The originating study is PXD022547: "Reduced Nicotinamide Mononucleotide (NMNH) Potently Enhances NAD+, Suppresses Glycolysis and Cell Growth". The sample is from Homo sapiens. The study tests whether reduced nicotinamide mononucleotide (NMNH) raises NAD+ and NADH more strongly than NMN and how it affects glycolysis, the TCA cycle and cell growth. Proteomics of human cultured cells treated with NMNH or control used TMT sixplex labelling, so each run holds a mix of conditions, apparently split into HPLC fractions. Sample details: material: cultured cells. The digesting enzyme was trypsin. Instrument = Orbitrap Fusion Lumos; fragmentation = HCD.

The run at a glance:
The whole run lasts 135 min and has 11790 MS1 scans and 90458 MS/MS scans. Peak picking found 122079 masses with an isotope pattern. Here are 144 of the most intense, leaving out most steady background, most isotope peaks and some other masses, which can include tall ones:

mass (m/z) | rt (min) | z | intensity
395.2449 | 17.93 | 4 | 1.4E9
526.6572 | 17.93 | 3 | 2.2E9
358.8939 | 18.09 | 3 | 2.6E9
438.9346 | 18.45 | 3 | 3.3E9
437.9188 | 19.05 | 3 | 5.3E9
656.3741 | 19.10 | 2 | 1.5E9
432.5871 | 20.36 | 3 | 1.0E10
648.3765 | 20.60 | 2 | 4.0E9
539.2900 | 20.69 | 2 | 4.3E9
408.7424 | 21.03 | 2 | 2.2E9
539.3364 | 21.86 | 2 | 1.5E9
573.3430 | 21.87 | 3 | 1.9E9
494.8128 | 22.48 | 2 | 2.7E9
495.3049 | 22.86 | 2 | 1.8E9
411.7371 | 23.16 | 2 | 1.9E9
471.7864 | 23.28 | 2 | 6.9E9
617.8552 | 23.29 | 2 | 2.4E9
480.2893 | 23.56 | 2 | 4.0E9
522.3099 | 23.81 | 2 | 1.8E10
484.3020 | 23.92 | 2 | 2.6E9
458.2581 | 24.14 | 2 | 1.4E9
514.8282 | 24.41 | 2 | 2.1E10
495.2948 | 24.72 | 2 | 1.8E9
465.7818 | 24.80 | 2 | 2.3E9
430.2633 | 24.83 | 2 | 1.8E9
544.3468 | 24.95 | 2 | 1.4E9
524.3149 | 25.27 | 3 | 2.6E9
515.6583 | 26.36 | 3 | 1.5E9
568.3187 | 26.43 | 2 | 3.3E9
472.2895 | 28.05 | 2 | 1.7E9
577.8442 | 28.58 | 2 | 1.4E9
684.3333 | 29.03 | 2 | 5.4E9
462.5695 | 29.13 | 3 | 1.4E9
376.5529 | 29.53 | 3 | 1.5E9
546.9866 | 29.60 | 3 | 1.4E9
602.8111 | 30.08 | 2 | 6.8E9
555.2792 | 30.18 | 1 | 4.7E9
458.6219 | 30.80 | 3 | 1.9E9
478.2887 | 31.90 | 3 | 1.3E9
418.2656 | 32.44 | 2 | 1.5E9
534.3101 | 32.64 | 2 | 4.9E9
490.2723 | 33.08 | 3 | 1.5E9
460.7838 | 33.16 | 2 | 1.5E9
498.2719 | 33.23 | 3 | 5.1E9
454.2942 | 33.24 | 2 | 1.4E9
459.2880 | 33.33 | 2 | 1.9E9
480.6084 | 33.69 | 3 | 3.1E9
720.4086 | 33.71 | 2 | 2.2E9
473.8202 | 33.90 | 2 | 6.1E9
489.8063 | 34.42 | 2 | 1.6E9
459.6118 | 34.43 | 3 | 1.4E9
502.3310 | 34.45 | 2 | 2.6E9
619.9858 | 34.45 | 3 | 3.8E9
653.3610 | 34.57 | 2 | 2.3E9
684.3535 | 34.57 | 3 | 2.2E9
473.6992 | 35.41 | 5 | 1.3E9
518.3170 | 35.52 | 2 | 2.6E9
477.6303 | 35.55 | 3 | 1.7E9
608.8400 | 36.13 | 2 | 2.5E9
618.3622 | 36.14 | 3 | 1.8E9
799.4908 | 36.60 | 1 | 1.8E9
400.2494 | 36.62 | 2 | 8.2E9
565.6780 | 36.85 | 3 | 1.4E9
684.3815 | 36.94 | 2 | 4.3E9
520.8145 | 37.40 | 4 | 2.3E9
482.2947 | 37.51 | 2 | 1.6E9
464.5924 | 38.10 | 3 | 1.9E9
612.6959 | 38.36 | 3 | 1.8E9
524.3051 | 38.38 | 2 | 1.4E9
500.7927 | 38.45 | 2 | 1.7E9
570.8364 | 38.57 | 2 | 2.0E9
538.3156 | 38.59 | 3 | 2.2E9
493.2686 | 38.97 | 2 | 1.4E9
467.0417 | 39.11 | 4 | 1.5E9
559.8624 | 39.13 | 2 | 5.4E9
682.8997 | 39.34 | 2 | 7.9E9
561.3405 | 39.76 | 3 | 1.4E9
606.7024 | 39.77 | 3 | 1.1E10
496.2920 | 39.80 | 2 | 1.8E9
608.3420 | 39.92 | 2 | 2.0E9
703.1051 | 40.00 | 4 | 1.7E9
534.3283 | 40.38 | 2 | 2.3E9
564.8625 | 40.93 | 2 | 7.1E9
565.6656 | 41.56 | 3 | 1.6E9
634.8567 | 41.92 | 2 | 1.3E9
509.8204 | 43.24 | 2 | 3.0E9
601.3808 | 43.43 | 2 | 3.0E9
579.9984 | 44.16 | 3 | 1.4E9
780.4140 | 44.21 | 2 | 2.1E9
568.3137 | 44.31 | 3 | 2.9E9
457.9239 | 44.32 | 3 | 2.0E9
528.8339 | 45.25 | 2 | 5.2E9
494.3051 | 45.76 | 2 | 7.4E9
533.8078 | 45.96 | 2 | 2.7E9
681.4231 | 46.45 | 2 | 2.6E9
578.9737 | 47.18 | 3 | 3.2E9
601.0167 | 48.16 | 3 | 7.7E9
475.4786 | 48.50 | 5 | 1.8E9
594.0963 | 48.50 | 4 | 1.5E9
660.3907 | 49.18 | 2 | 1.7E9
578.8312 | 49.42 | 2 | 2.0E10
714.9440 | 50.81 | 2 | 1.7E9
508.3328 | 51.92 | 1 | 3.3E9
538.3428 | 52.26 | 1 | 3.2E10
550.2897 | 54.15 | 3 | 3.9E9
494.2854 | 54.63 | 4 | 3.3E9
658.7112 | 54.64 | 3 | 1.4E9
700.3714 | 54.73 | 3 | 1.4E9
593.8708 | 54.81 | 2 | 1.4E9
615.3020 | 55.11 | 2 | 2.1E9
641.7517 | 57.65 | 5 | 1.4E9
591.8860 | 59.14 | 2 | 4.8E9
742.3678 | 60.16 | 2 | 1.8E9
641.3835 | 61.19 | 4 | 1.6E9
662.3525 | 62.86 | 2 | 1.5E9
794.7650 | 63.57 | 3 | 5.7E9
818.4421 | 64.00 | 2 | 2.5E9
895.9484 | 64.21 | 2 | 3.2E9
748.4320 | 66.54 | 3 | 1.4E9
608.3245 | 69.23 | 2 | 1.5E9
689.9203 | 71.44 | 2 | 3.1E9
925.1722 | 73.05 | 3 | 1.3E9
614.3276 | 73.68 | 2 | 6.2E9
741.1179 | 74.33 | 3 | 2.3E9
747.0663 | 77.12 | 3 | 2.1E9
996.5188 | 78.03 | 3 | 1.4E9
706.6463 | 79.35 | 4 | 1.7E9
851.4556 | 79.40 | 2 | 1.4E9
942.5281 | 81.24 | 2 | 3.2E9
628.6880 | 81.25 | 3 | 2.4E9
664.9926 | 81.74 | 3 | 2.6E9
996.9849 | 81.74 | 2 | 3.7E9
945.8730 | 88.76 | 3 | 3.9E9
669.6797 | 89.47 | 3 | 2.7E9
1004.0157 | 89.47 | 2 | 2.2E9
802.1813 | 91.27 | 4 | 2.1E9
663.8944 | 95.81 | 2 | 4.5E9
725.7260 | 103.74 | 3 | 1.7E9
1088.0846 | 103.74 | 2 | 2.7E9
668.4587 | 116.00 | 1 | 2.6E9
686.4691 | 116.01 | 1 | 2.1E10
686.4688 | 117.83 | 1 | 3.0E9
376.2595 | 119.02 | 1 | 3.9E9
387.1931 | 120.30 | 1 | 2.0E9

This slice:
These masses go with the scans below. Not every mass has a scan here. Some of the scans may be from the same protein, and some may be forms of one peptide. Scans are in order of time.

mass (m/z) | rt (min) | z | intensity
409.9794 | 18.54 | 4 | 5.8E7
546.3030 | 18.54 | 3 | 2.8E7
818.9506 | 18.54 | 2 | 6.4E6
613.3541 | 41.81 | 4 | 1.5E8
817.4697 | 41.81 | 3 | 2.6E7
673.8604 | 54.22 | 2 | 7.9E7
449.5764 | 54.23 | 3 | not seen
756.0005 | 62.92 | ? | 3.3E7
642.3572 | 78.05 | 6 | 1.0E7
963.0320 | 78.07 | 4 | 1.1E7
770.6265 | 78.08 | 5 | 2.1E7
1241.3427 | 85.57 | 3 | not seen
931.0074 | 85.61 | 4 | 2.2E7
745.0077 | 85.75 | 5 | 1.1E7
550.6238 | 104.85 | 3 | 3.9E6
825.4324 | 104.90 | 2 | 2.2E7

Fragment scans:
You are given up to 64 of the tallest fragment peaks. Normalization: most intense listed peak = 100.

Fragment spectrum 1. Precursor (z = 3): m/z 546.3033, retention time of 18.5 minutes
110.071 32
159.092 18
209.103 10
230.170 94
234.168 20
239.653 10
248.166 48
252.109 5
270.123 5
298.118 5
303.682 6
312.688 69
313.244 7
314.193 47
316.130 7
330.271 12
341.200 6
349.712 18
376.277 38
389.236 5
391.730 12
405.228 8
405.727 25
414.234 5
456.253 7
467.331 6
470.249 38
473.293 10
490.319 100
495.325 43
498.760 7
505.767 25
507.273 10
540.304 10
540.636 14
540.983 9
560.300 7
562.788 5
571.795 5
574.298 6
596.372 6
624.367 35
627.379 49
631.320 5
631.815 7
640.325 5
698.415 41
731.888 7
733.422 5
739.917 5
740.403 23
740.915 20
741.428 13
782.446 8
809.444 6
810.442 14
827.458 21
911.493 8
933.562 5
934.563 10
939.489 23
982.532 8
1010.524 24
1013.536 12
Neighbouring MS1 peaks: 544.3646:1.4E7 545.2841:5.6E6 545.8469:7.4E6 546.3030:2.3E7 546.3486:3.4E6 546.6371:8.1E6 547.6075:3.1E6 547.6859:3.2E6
Fragment assignments: y1 = 376.277 | y2 = 490.319 | y3 = 627.379 | y3^2 = 314.193 | y4 = 698.415 | y4^2 = 349.712 | y5 = 827.458 | y5^2 = 414.234 | y6 = 1013.536 | y6^2 = 507.273 | y7^2 = 571.795 | y8^2 = 640.325 | b2 = 495.325 | b2^2 = 248.166 | b3 = 624.367 | b3^2 = 312.688 | b4 = 810.442 | b4^2 = 405.727 | b5 = 939.489 | b5^2 = 470.249 | b6 = 1010.524 | b6^2 = 505.767 | b7^2 = 574.298 | b8^2 = 631.320 | y2-NH3 = 473.293 | y4-NH3^2 = 341.200 | y5-H2O = 809.444 | y5-H2O^2 = 405.228 | y6-NH3^2 = 498.760 | y7-H2O^2 = 562.788 | y8-NH3^2 = 631.815 | b2-NH3^2 = 239.653 | b3-H2O^2 = 303.682 | a1 = 330.271 | a2 = 467.331 | a3 = 596.372 | a5 = 911.493 | a6 = 982.532 | prec-H2O^3 = 540.304 | int(AH) = 209.103 | int(HN) = 252.109 | int(EW-H2O) = 298.118 | int(EW) = 316.130 | Imm-H = 110.071 | Imm-W = 159.092 | whole tag = 230.170 | prec-H2O^3 iso1 = 540.636
Suggested sequence: (tmt)-KHEWEAHNK(tmt) (70%) / K(tmt)HEWEAHNK(tmt) (25%)
Positional isomers that this scan does not fully resolve.

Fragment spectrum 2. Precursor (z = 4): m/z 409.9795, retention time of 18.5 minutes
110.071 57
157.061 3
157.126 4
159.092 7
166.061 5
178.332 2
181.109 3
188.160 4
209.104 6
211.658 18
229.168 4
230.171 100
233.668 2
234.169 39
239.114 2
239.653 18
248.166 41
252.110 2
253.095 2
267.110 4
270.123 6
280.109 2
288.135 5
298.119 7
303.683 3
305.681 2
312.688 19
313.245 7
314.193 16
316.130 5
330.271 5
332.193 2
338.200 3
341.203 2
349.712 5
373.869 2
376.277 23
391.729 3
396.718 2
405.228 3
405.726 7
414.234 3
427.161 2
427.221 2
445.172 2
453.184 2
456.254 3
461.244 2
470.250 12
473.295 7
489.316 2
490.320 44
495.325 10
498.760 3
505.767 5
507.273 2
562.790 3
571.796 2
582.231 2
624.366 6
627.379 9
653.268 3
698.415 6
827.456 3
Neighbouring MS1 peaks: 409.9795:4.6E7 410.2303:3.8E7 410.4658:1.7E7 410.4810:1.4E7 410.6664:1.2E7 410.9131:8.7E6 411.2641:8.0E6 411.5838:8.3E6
Fragment assignments: y1 = 376.277 | y2 = 490.320 | y3 = 627.379 | y3^2 = 314.193 | y4 = 698.415 | y4^2 = 349.712 | y5 = 827.456 | y5^2 = 414.234 | y6^2 = 507.273 | y7^2 = 571.796 | y8^3 = 427.221 | b2 = 495.325 | b2^2 = 248.166 | b3 = 624.366 | b3^2 = 312.688 | b4^2 = 405.726 | b5^2 = 470.250 | b6^2 = 505.767 | y2-NH3 = 473.295 | y3-NH3^2 = 305.681 | y5-H2O^2 = 405.228 | y6-NH3^2 = 498.760 | y7-H2O^2 = 562.790 | b2-NH3^2 = 239.653 | b3-H2O^2 = 303.683 | b4-H2O^2 = 396.718 | b5-H2O^2 = 461.244 | a1 = 330.271 | int(AH-CO) = 181.109 | int(AH) = 209.104 | int(HE-CO) = 239.114 | int(HN) = 252.110 | int(HE) = 267.110 | int(EW-CO) = 288.135 | int(EW-H2O) = 298.119 | int(EW) = 316.130 | int(EWE-H2O) = 427.161 | int(EWE) = 445.172 | int(HEWE) = 582.231 | Imm-H = 110.071 | Imm-W = 159.092 | whole tag = 230.171
Suggested sequence: (tmt)-KHEWEAHNK(tmt) (85%) / K(tmt)HEWEAHNK(tmt) (15%)
Positional isomers that this scan does not fully resolve.

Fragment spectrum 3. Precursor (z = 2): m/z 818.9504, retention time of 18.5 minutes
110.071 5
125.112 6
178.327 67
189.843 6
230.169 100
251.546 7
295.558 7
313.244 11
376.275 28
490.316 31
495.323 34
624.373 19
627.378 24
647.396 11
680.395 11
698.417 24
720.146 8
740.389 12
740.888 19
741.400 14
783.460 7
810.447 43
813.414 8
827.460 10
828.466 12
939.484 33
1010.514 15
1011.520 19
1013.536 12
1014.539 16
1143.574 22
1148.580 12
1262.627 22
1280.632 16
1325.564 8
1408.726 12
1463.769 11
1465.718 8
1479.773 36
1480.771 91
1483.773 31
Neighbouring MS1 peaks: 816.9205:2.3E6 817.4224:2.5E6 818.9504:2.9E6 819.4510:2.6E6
Same neutral mass as scan 2, at another charge and at about the same time. A modification may sit on another residue here, which would move the fragments between the two sites. Recurring here: scan 2's b2, b3, y1, y2, y3, y4 and y5.
Fragment assignments: y1 = 376.275 | y2 = 490.316 | y3 = 627.378 | y4 = 698.417 | y5 = 827.460 | y6 = 1013.536 | b2 = 495.323 | b3 = 624.373 | b4 = 810.447 | b5 = 939.484 | b6 = 1010.514 | y8-NH3 = 1262.627 | Imm-H = 110.071 | whole tag = 230.169 | b6 iso1 = 1011.520
Suggested sequence: K(tmt)HEWEAHNK(tmt) (85%) / (tmt)-KHEWEAHNK(tmt) (10%)
Positional isomers that this scan does not fully resolve.

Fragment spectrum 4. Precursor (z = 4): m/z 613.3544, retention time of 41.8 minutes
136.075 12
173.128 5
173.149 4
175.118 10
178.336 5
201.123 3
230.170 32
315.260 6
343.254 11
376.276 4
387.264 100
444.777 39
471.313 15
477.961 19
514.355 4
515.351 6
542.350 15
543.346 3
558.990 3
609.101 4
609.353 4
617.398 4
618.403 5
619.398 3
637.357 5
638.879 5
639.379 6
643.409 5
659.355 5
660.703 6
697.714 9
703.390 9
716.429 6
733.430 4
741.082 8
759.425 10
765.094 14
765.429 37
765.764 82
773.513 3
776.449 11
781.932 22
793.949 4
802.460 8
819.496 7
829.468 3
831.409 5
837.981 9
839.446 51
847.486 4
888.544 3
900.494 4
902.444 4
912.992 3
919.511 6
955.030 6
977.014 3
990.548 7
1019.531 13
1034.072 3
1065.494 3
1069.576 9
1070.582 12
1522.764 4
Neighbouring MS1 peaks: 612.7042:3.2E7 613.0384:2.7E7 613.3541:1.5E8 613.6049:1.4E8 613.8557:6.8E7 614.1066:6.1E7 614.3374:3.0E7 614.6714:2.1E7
Fragment assignments: y1 = 175.118 | y4 = 773.513 | y4^2 = 387.264 | y5 = 888.544 | y5^2 = 444.777 | y8^3 = 477.961 | y10^2 = 802.460 | y11^2 = 837.981 | y11^3 = 558.990 | y12^2 = 919.511 | y13^2 = 955.030 | y14^2 = 990.548 | y14^3 = 660.703 | y15^3 = 703.390 | b1 = 343.254 | b2 = 471.313 | b3 = 542.350 | b5 = 776.449 | b6 = 847.486 | b8 = 1019.531 | b11^2 = 781.932 | b12^2 = 839.446 | b15^3 = 759.425 | y2-NH3 = 515.351 | y3-NH3 = 643.409 | y10-NH3^2 = 793.949 | a1 = 315.260 | a3 = 514.355 | a6 = 819.496 | prec-NH3^4 = 609.101 | int(DK(tmt)AD) = 659.355 | Imm-Y = 136.075 | whole tag = 230.170 | prec-NH3^4 iso1 = 609.353
Suggested sequence: (tmt)-LQAAYAGDK(tmt)ADDIQK(tmt)R (99%)

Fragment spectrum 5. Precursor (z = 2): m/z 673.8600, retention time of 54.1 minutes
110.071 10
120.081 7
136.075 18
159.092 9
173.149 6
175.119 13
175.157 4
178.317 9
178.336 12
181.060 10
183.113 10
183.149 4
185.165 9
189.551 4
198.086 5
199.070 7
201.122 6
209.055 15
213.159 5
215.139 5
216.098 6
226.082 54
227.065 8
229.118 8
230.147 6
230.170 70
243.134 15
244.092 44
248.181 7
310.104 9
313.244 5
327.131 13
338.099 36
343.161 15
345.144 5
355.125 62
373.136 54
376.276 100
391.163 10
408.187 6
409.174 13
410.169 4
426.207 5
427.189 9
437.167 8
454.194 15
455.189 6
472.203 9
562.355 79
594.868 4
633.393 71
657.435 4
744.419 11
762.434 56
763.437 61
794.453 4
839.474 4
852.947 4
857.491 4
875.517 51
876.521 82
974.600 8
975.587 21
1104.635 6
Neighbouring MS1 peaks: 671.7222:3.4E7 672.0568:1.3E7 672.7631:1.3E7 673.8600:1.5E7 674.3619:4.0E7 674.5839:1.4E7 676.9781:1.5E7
Fragment assignments: y1 = 376.276 | y2 = 562.355 | y3 = 633.393 | y4 = 762.434 | y5 = 875.517 | b2 = 244.092 | b3 = 373.136 | b4 = 472.203 | y4-H2O = 744.419 | b2-H2O = 226.082 | b2-NH3 = 227.065 | b3-H2O = 355.125 | b4-H2O = 454.194 | a2 = 216.098 | a3 = 345.144 | int(VL-CO) = 185.165 | int(EV-CO) = 201.122 | int(VL) = 213.159 | int(LE-CO) = 215.139 | int(EV) = 229.118 | int(LE) = 243.134 | int(NEV) = 343.161 | Imm-W = 159.092 | whole tag = 230.170
Suggested sequence: ENEVLEAWK(tmt) (99%)

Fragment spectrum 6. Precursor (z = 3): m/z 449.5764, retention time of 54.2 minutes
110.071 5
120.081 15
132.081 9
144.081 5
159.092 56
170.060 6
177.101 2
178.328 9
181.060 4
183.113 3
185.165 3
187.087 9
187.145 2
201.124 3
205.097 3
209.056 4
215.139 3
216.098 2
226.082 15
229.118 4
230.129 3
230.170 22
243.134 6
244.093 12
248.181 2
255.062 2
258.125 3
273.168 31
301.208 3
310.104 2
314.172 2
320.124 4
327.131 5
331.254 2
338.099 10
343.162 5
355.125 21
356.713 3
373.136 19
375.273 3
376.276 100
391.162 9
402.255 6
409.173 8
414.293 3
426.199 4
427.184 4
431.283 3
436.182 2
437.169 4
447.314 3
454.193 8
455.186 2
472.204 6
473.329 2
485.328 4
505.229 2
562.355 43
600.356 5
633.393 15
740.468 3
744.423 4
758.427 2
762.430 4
Same neutral mass as scan 5, in a different charge state and at about the same time. Shared peaks include that scan's b2, b3, b4, y1, y2, y3 and y4.
Fragment assignments: y1 = 376.276 | y2 = 562.355 | y3 = 633.393 | y4 = 762.430 | b2 = 244.093 | b3 = 373.136 | b4 = 472.204 | y2-NH3^2 = 273.168 | y4-H2O = 744.423 | b2-H2O = 226.082 | b3-H2O = 355.125 | b4-H2O = 454.193 | a2 = 216.098 | int(EV-CO) = 201.124 | int(LE-CO) = 215.139 | int(EV) = 229.118 | int(AW-CO) = 230.129 | int(LE) = 243.134 | int(AW) = 258.125 | int(LEA) = 314.172 | int(NEV) = 343.162 | Imm-W = 159.092 | whole tag = 230.170
Suggested sequence: ENEVLEAWK(tmt) (99%)

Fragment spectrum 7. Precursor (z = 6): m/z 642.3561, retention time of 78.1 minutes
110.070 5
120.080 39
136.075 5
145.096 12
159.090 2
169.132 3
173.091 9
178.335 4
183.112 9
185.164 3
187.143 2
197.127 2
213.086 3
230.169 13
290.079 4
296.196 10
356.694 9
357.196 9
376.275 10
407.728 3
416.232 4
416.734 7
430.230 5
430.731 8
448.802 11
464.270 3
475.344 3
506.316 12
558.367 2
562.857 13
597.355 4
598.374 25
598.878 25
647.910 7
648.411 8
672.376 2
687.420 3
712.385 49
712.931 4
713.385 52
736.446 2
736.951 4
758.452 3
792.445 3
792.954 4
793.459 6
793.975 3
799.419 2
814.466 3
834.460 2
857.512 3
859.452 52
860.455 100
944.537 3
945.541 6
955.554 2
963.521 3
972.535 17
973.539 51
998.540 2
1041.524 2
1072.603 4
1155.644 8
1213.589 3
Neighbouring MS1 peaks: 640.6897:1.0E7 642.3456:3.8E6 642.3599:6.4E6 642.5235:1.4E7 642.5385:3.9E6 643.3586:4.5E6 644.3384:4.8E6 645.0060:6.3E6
Fragment assignments: y1 = 376.275 | y3^2 = 448.802 | y4^2 = 506.316 | y5^2 = 562.857 | y6^2 = 598.374 | y7^2 = 647.910 | y9^2 = 792.445 | y19^3 = 955.554 | b2 = 173.091 | b12 = 1213.589 | a2 = 145.096 | Imm-H = 110.070 | Imm-Y = 136.075 | whole tag = 230.169 | y6^2 iso1 = 598.878 | y7^2 iso1 = 648.411
Suggested sequence: TAASGIPYHSEVPVSLK(tmt)EAVC(cam)EVALDYK(tmt)K(tmt) (90%)

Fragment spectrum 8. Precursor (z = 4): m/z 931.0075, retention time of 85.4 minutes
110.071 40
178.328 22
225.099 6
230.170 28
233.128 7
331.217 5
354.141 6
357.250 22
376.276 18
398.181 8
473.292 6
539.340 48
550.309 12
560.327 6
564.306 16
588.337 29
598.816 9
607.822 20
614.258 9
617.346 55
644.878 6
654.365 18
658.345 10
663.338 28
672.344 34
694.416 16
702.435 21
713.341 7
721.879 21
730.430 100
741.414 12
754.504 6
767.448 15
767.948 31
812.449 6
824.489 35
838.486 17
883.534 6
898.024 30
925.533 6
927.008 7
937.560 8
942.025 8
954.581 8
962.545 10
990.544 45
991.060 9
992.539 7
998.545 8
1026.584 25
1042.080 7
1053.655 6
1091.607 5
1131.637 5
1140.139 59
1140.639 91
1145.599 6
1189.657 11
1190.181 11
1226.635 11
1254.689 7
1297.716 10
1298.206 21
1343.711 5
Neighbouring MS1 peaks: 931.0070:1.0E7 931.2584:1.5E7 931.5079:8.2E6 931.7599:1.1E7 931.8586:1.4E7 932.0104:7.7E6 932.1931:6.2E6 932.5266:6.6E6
Fragment assignments: y1 = 376.276 | y2 = 539.340 | y3 = 654.365 | y4 = 767.448 | y5 = 838.486 | y6 = 937.560 | y8 = 1226.635 | y12^2 = 942.025 | y14^2 = 1042.080 | y15^2 = 1091.607 | y16^2 = 1140.139 | y19^2 = 1297.716 | b1 = 331.217 | b3 = 473.292 | b4 = 560.327 | b5 = 617.346 | b6 = 730.430 | b8 = 990.544 | b9^2 = 564.306 | b10^2 = 607.822 | b11^2 = 672.344 | b12^2 = 721.879 | y16-NH3^2 = 1131.637 | b10-H2O^2 = 598.816 | b11-H2O^2 = 663.338 | a6 = 702.435 | a8 = 962.545 | int(HS) = 225.099 | int(HSE) = 354.141 | int(PYH) = 398.181 | int(PYHSE) = 614.258 | int(PVSLK(tmt)) = 754.504 | Imm-H = 110.071 | whole tag = 230.170 | y16^2 iso1 = 1140.639 | y19^2 iso1 = 1298.206
Suggested sequence: (tmt)-TAASGIPYHSEVPVSLK(tmt)EAVC(cam)EVALDYK(tmt) (99%)

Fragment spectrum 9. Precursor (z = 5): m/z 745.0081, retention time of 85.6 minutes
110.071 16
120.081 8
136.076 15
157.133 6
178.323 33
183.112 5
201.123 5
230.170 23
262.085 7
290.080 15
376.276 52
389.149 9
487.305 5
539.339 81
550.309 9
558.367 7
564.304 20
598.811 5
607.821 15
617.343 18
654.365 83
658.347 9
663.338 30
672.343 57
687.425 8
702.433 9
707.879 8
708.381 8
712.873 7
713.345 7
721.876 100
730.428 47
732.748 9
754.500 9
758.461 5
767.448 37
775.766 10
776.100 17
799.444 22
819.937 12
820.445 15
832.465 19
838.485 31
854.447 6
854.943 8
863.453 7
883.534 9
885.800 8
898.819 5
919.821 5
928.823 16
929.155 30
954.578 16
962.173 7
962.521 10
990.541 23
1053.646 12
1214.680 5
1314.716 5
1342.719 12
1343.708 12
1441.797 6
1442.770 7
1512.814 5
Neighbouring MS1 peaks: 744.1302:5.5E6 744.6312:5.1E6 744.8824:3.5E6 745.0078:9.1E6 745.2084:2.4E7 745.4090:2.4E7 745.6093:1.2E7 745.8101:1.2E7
The same neutral mass as scan 8, at another charge and at about the same time. Shared peaks include scan 8's b10^2, b11^2, b12^2, y1, y2, y3, y4 and y5.
Fragment assignments: y1 = 376.276 | y2 = 539.339 | y3 = 654.365 | y4 = 767.448 | y5 = 838.485 | b5 = 617.343 | b6 = 730.428 | b8 = 990.541 | b9^2 = 564.304 | b10^2 = 607.821 | b11^2 = 672.343 | b12^2 = 721.876 | b14^2 = 819.937 | b15^2 = 863.453 | b17^3 = 732.748 | b18^3 = 775.766 | b19^3 = 799.444 | b20^3 = 832.465 | b22^3 = 928.823 | b10-H2O^2 = 598.811 | b11-H2O^2 = 663.338 | b12-H2O^2 = 712.873 | b15-H2O^2 = 854.447 | a6 = 702.433 | int(SL-H2O) = 183.112 | int(SL) = 201.123 | int(C(cam)E-CO) = 262.085 | int(C(cam)E) = 290.080 | int(VC(cam)E) = 389.149 | int(K(tmt)E) = 487.305 | int(SLK(tmt)E) = 687.425 | int(PVSLK(tmt)) = 754.500 | Imm-H = 110.071 | Imm-Y = 136.076 | whole tag = 230.170 | b18^3 iso1 = 776.100 | b14^2 iso1 = 820.445 | b15-H2O^2 iso1 = 854.943 | b22^3 iso1 = 929.155
Suggested sequence: (tmt)-TAASGIPYHSEVPVSLK(tmt)EAVC(cam)EVALDYK(tmt) (99%)

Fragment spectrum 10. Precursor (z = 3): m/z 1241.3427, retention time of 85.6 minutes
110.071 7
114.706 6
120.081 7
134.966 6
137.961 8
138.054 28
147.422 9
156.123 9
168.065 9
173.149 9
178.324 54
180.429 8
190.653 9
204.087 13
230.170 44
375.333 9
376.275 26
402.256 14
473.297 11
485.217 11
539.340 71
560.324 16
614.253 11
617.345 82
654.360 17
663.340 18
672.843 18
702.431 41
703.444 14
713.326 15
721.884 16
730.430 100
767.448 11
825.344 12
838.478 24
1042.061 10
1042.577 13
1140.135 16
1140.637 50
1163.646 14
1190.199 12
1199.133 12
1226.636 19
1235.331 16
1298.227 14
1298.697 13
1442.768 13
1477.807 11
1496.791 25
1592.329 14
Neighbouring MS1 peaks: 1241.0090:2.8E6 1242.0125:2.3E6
Fragment assignments: y1 = 376.275 | y2 = 539.340 | y3 = 654.360 | y4 = 767.448 | y5 = 838.478 | y8 = 1226.636 | y9^2 = 663.340 | y14^2 = 1042.061 | y16^2 = 1140.135 | b2 = 402.256 | b3 = 473.297 | b4 = 560.324 | b5 = 617.345 | b6 = 730.430 | b12 = 1442.768 | b12^2 = 721.884 | b24^2 = 1477.807 | a6 = 702.431 | prec-NH3^3 = 1235.331 | int(PYHS) = 485.217 | int(PYHSE) = 614.253 | int(PYHSEV) = 713.326 | Imm-H = 110.071 | whole tag = 230.170 | y16^2 iso1 = 1140.637
Suggested sequence: (tmt)-TAASGIPYHSEVPVSLK(tmt)EAVC(cam)EVALDYK(tmt) isolated at M+1 (99%)

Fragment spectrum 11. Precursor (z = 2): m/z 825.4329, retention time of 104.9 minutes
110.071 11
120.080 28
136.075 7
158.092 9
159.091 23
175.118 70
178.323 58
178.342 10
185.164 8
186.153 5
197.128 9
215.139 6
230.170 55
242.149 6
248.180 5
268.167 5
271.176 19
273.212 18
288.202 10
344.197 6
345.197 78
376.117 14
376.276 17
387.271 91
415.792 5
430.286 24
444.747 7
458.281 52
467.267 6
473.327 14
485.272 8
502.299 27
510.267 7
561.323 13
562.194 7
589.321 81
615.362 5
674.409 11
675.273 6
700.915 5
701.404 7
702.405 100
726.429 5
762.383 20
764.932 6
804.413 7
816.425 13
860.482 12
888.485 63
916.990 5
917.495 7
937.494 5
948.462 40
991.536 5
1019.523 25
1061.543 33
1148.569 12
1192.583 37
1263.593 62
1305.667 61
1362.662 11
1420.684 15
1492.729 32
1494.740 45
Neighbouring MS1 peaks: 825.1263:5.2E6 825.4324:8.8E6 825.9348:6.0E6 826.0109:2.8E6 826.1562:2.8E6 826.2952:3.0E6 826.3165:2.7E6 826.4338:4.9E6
Fragment assignments: y1 = 175.118 | y2 = 288.202 | y3 = 387.271 | y4 = 502.299 | y6 = 762.383 | y7 = 948.462 | y8 = 1061.543 | y9 = 1192.583 | y10 = 1305.667 | b1 = 345.197 | b2 = 458.281 | b3 = 589.321 | b4 = 702.405 | b5 = 888.485 | b6 = 1019.523 | b7 = 1148.569 | b8 = 1263.593 | b9 = 1362.662 | y1-NH3 = 158.092 | y2-NH3 = 271.176 | y4-NH3 = 485.272 | a2 = 430.286 | a3 = 561.323 | a4 = 674.409 | a6 = 991.536 | prec-H2O^2 = 816.425 | int(MED) = 376.117 | int(WMED) = 562.194 | Imm-W = 159.091 | whole tag = 230.170
Suggested sequence: (tmt)-DLMLWMEDVIR (99%)

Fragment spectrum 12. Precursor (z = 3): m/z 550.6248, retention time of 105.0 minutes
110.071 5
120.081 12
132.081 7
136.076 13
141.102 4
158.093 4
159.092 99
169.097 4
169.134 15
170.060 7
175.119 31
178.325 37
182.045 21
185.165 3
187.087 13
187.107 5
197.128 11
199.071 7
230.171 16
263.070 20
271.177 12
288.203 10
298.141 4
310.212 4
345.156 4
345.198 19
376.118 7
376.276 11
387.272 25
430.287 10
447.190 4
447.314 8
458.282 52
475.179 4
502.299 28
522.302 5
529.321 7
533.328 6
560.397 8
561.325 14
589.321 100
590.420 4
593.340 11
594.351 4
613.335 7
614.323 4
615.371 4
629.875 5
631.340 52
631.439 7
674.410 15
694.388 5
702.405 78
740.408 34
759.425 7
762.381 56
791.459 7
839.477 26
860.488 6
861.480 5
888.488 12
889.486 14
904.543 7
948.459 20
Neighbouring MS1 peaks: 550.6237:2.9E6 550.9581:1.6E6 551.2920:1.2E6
Same neutral mass as scan 11, at another charge and at about the same time. The peaks in common include scan 11's b4, b5, y1, y2, y3, y4, y6 and y7.
Fragment assignments: y1 = 175.119 | y2 = 288.203 | y3 = 387.272 | y4 = 502.299 | y5 = 631.340 | y6 = 762.381 | y7 = 948.459 | b1 = 345.198 | b2 = 458.282 | b3 = 589.321 | b4 = 702.405 | b5 = 888.488 | y1-NH3 = 158.093 | y2-NH3 = 271.177 | y5-H2O = 613.335 | a2 = 430.287 | a3 = 561.325 | a4 = 674.410 | a5 = 860.488 | int(MED) = 376.118 | Imm-W = 159.092 | whole tag = 230.171 | b5 iso1 = 889.486
Suggested sequence: (tmt)-DLMLWMEDVIR (99%)

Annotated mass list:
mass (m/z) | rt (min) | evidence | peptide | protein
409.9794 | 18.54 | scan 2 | (tmt)-KHEWEAHNK(tmt) (site uncertain) | SPTBN1
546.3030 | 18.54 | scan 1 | (tmt)-KHEWEAHNK(tmt) (site uncertain) | SPTBN1
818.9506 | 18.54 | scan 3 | K(tmt)HEWEAHNK(tmt) (site uncertain) | SPTBN1
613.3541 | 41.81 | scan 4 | (tmt)-LQAAYAGDK(tmt)ADDIQK(tmt)R | SPTBN1
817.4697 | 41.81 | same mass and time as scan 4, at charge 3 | (tmt)-LQAAYAGDK(tmt)ADDIQK(tmt)R | SPTBN1
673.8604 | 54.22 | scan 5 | ENEVLEAWK(tmt) | SPTBN1
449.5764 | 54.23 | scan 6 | ENEVLEAWK(tmt) | SPTBN1
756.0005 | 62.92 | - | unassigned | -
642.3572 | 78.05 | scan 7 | TAASGIPYHSEVPVSLK(tmt)EAVC(cam)EVALDYK(tmt)K(tmt) | SPTBN1
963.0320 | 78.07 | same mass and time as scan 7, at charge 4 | TAASGIPYHSEVPVSLK(tmt)EAVC(cam)EVALDYK(tmt)K(tmt) | SPTBN1
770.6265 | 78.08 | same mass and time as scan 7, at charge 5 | TAASGIPYHSEVPVSLK(tmt)EAVC(cam)EVALDYK(tmt)K(tmt) | SPTBN1
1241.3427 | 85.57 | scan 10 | (tmt)-TAASGIPYHSEVPVSLK(tmt)EAVC(cam)EVALDYK(tmt) isolated at M+1 | SPTBN1
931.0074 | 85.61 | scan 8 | (tmt)-TAASGIPYHSEVPVSLK(tmt)EAVC(cam)EVALDYK(tmt) | SPTBN1
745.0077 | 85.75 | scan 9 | (tmt)-TAASGIPYHSEVPVSLK(tmt)EAVC(cam)EVALDYK(tmt) | SPTBN1
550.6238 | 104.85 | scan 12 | (tmt)-DLMLWMEDVIR | SPTBN1
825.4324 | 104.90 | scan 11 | (tmt)-DLMLWMEDVIR | SPTBN1

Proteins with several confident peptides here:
- Scans 1, 2, 3, 4, 5, 6, 7, 8, 9, 10, 11 and 12: 6 peptides of Spectrin beta chain, non-erythrocytic 1 (SPTBN1, Q01082). These scans cover residues 1870-1894, 1922-1932, 2207-2215 and 2242-2270 of its 2364 residues.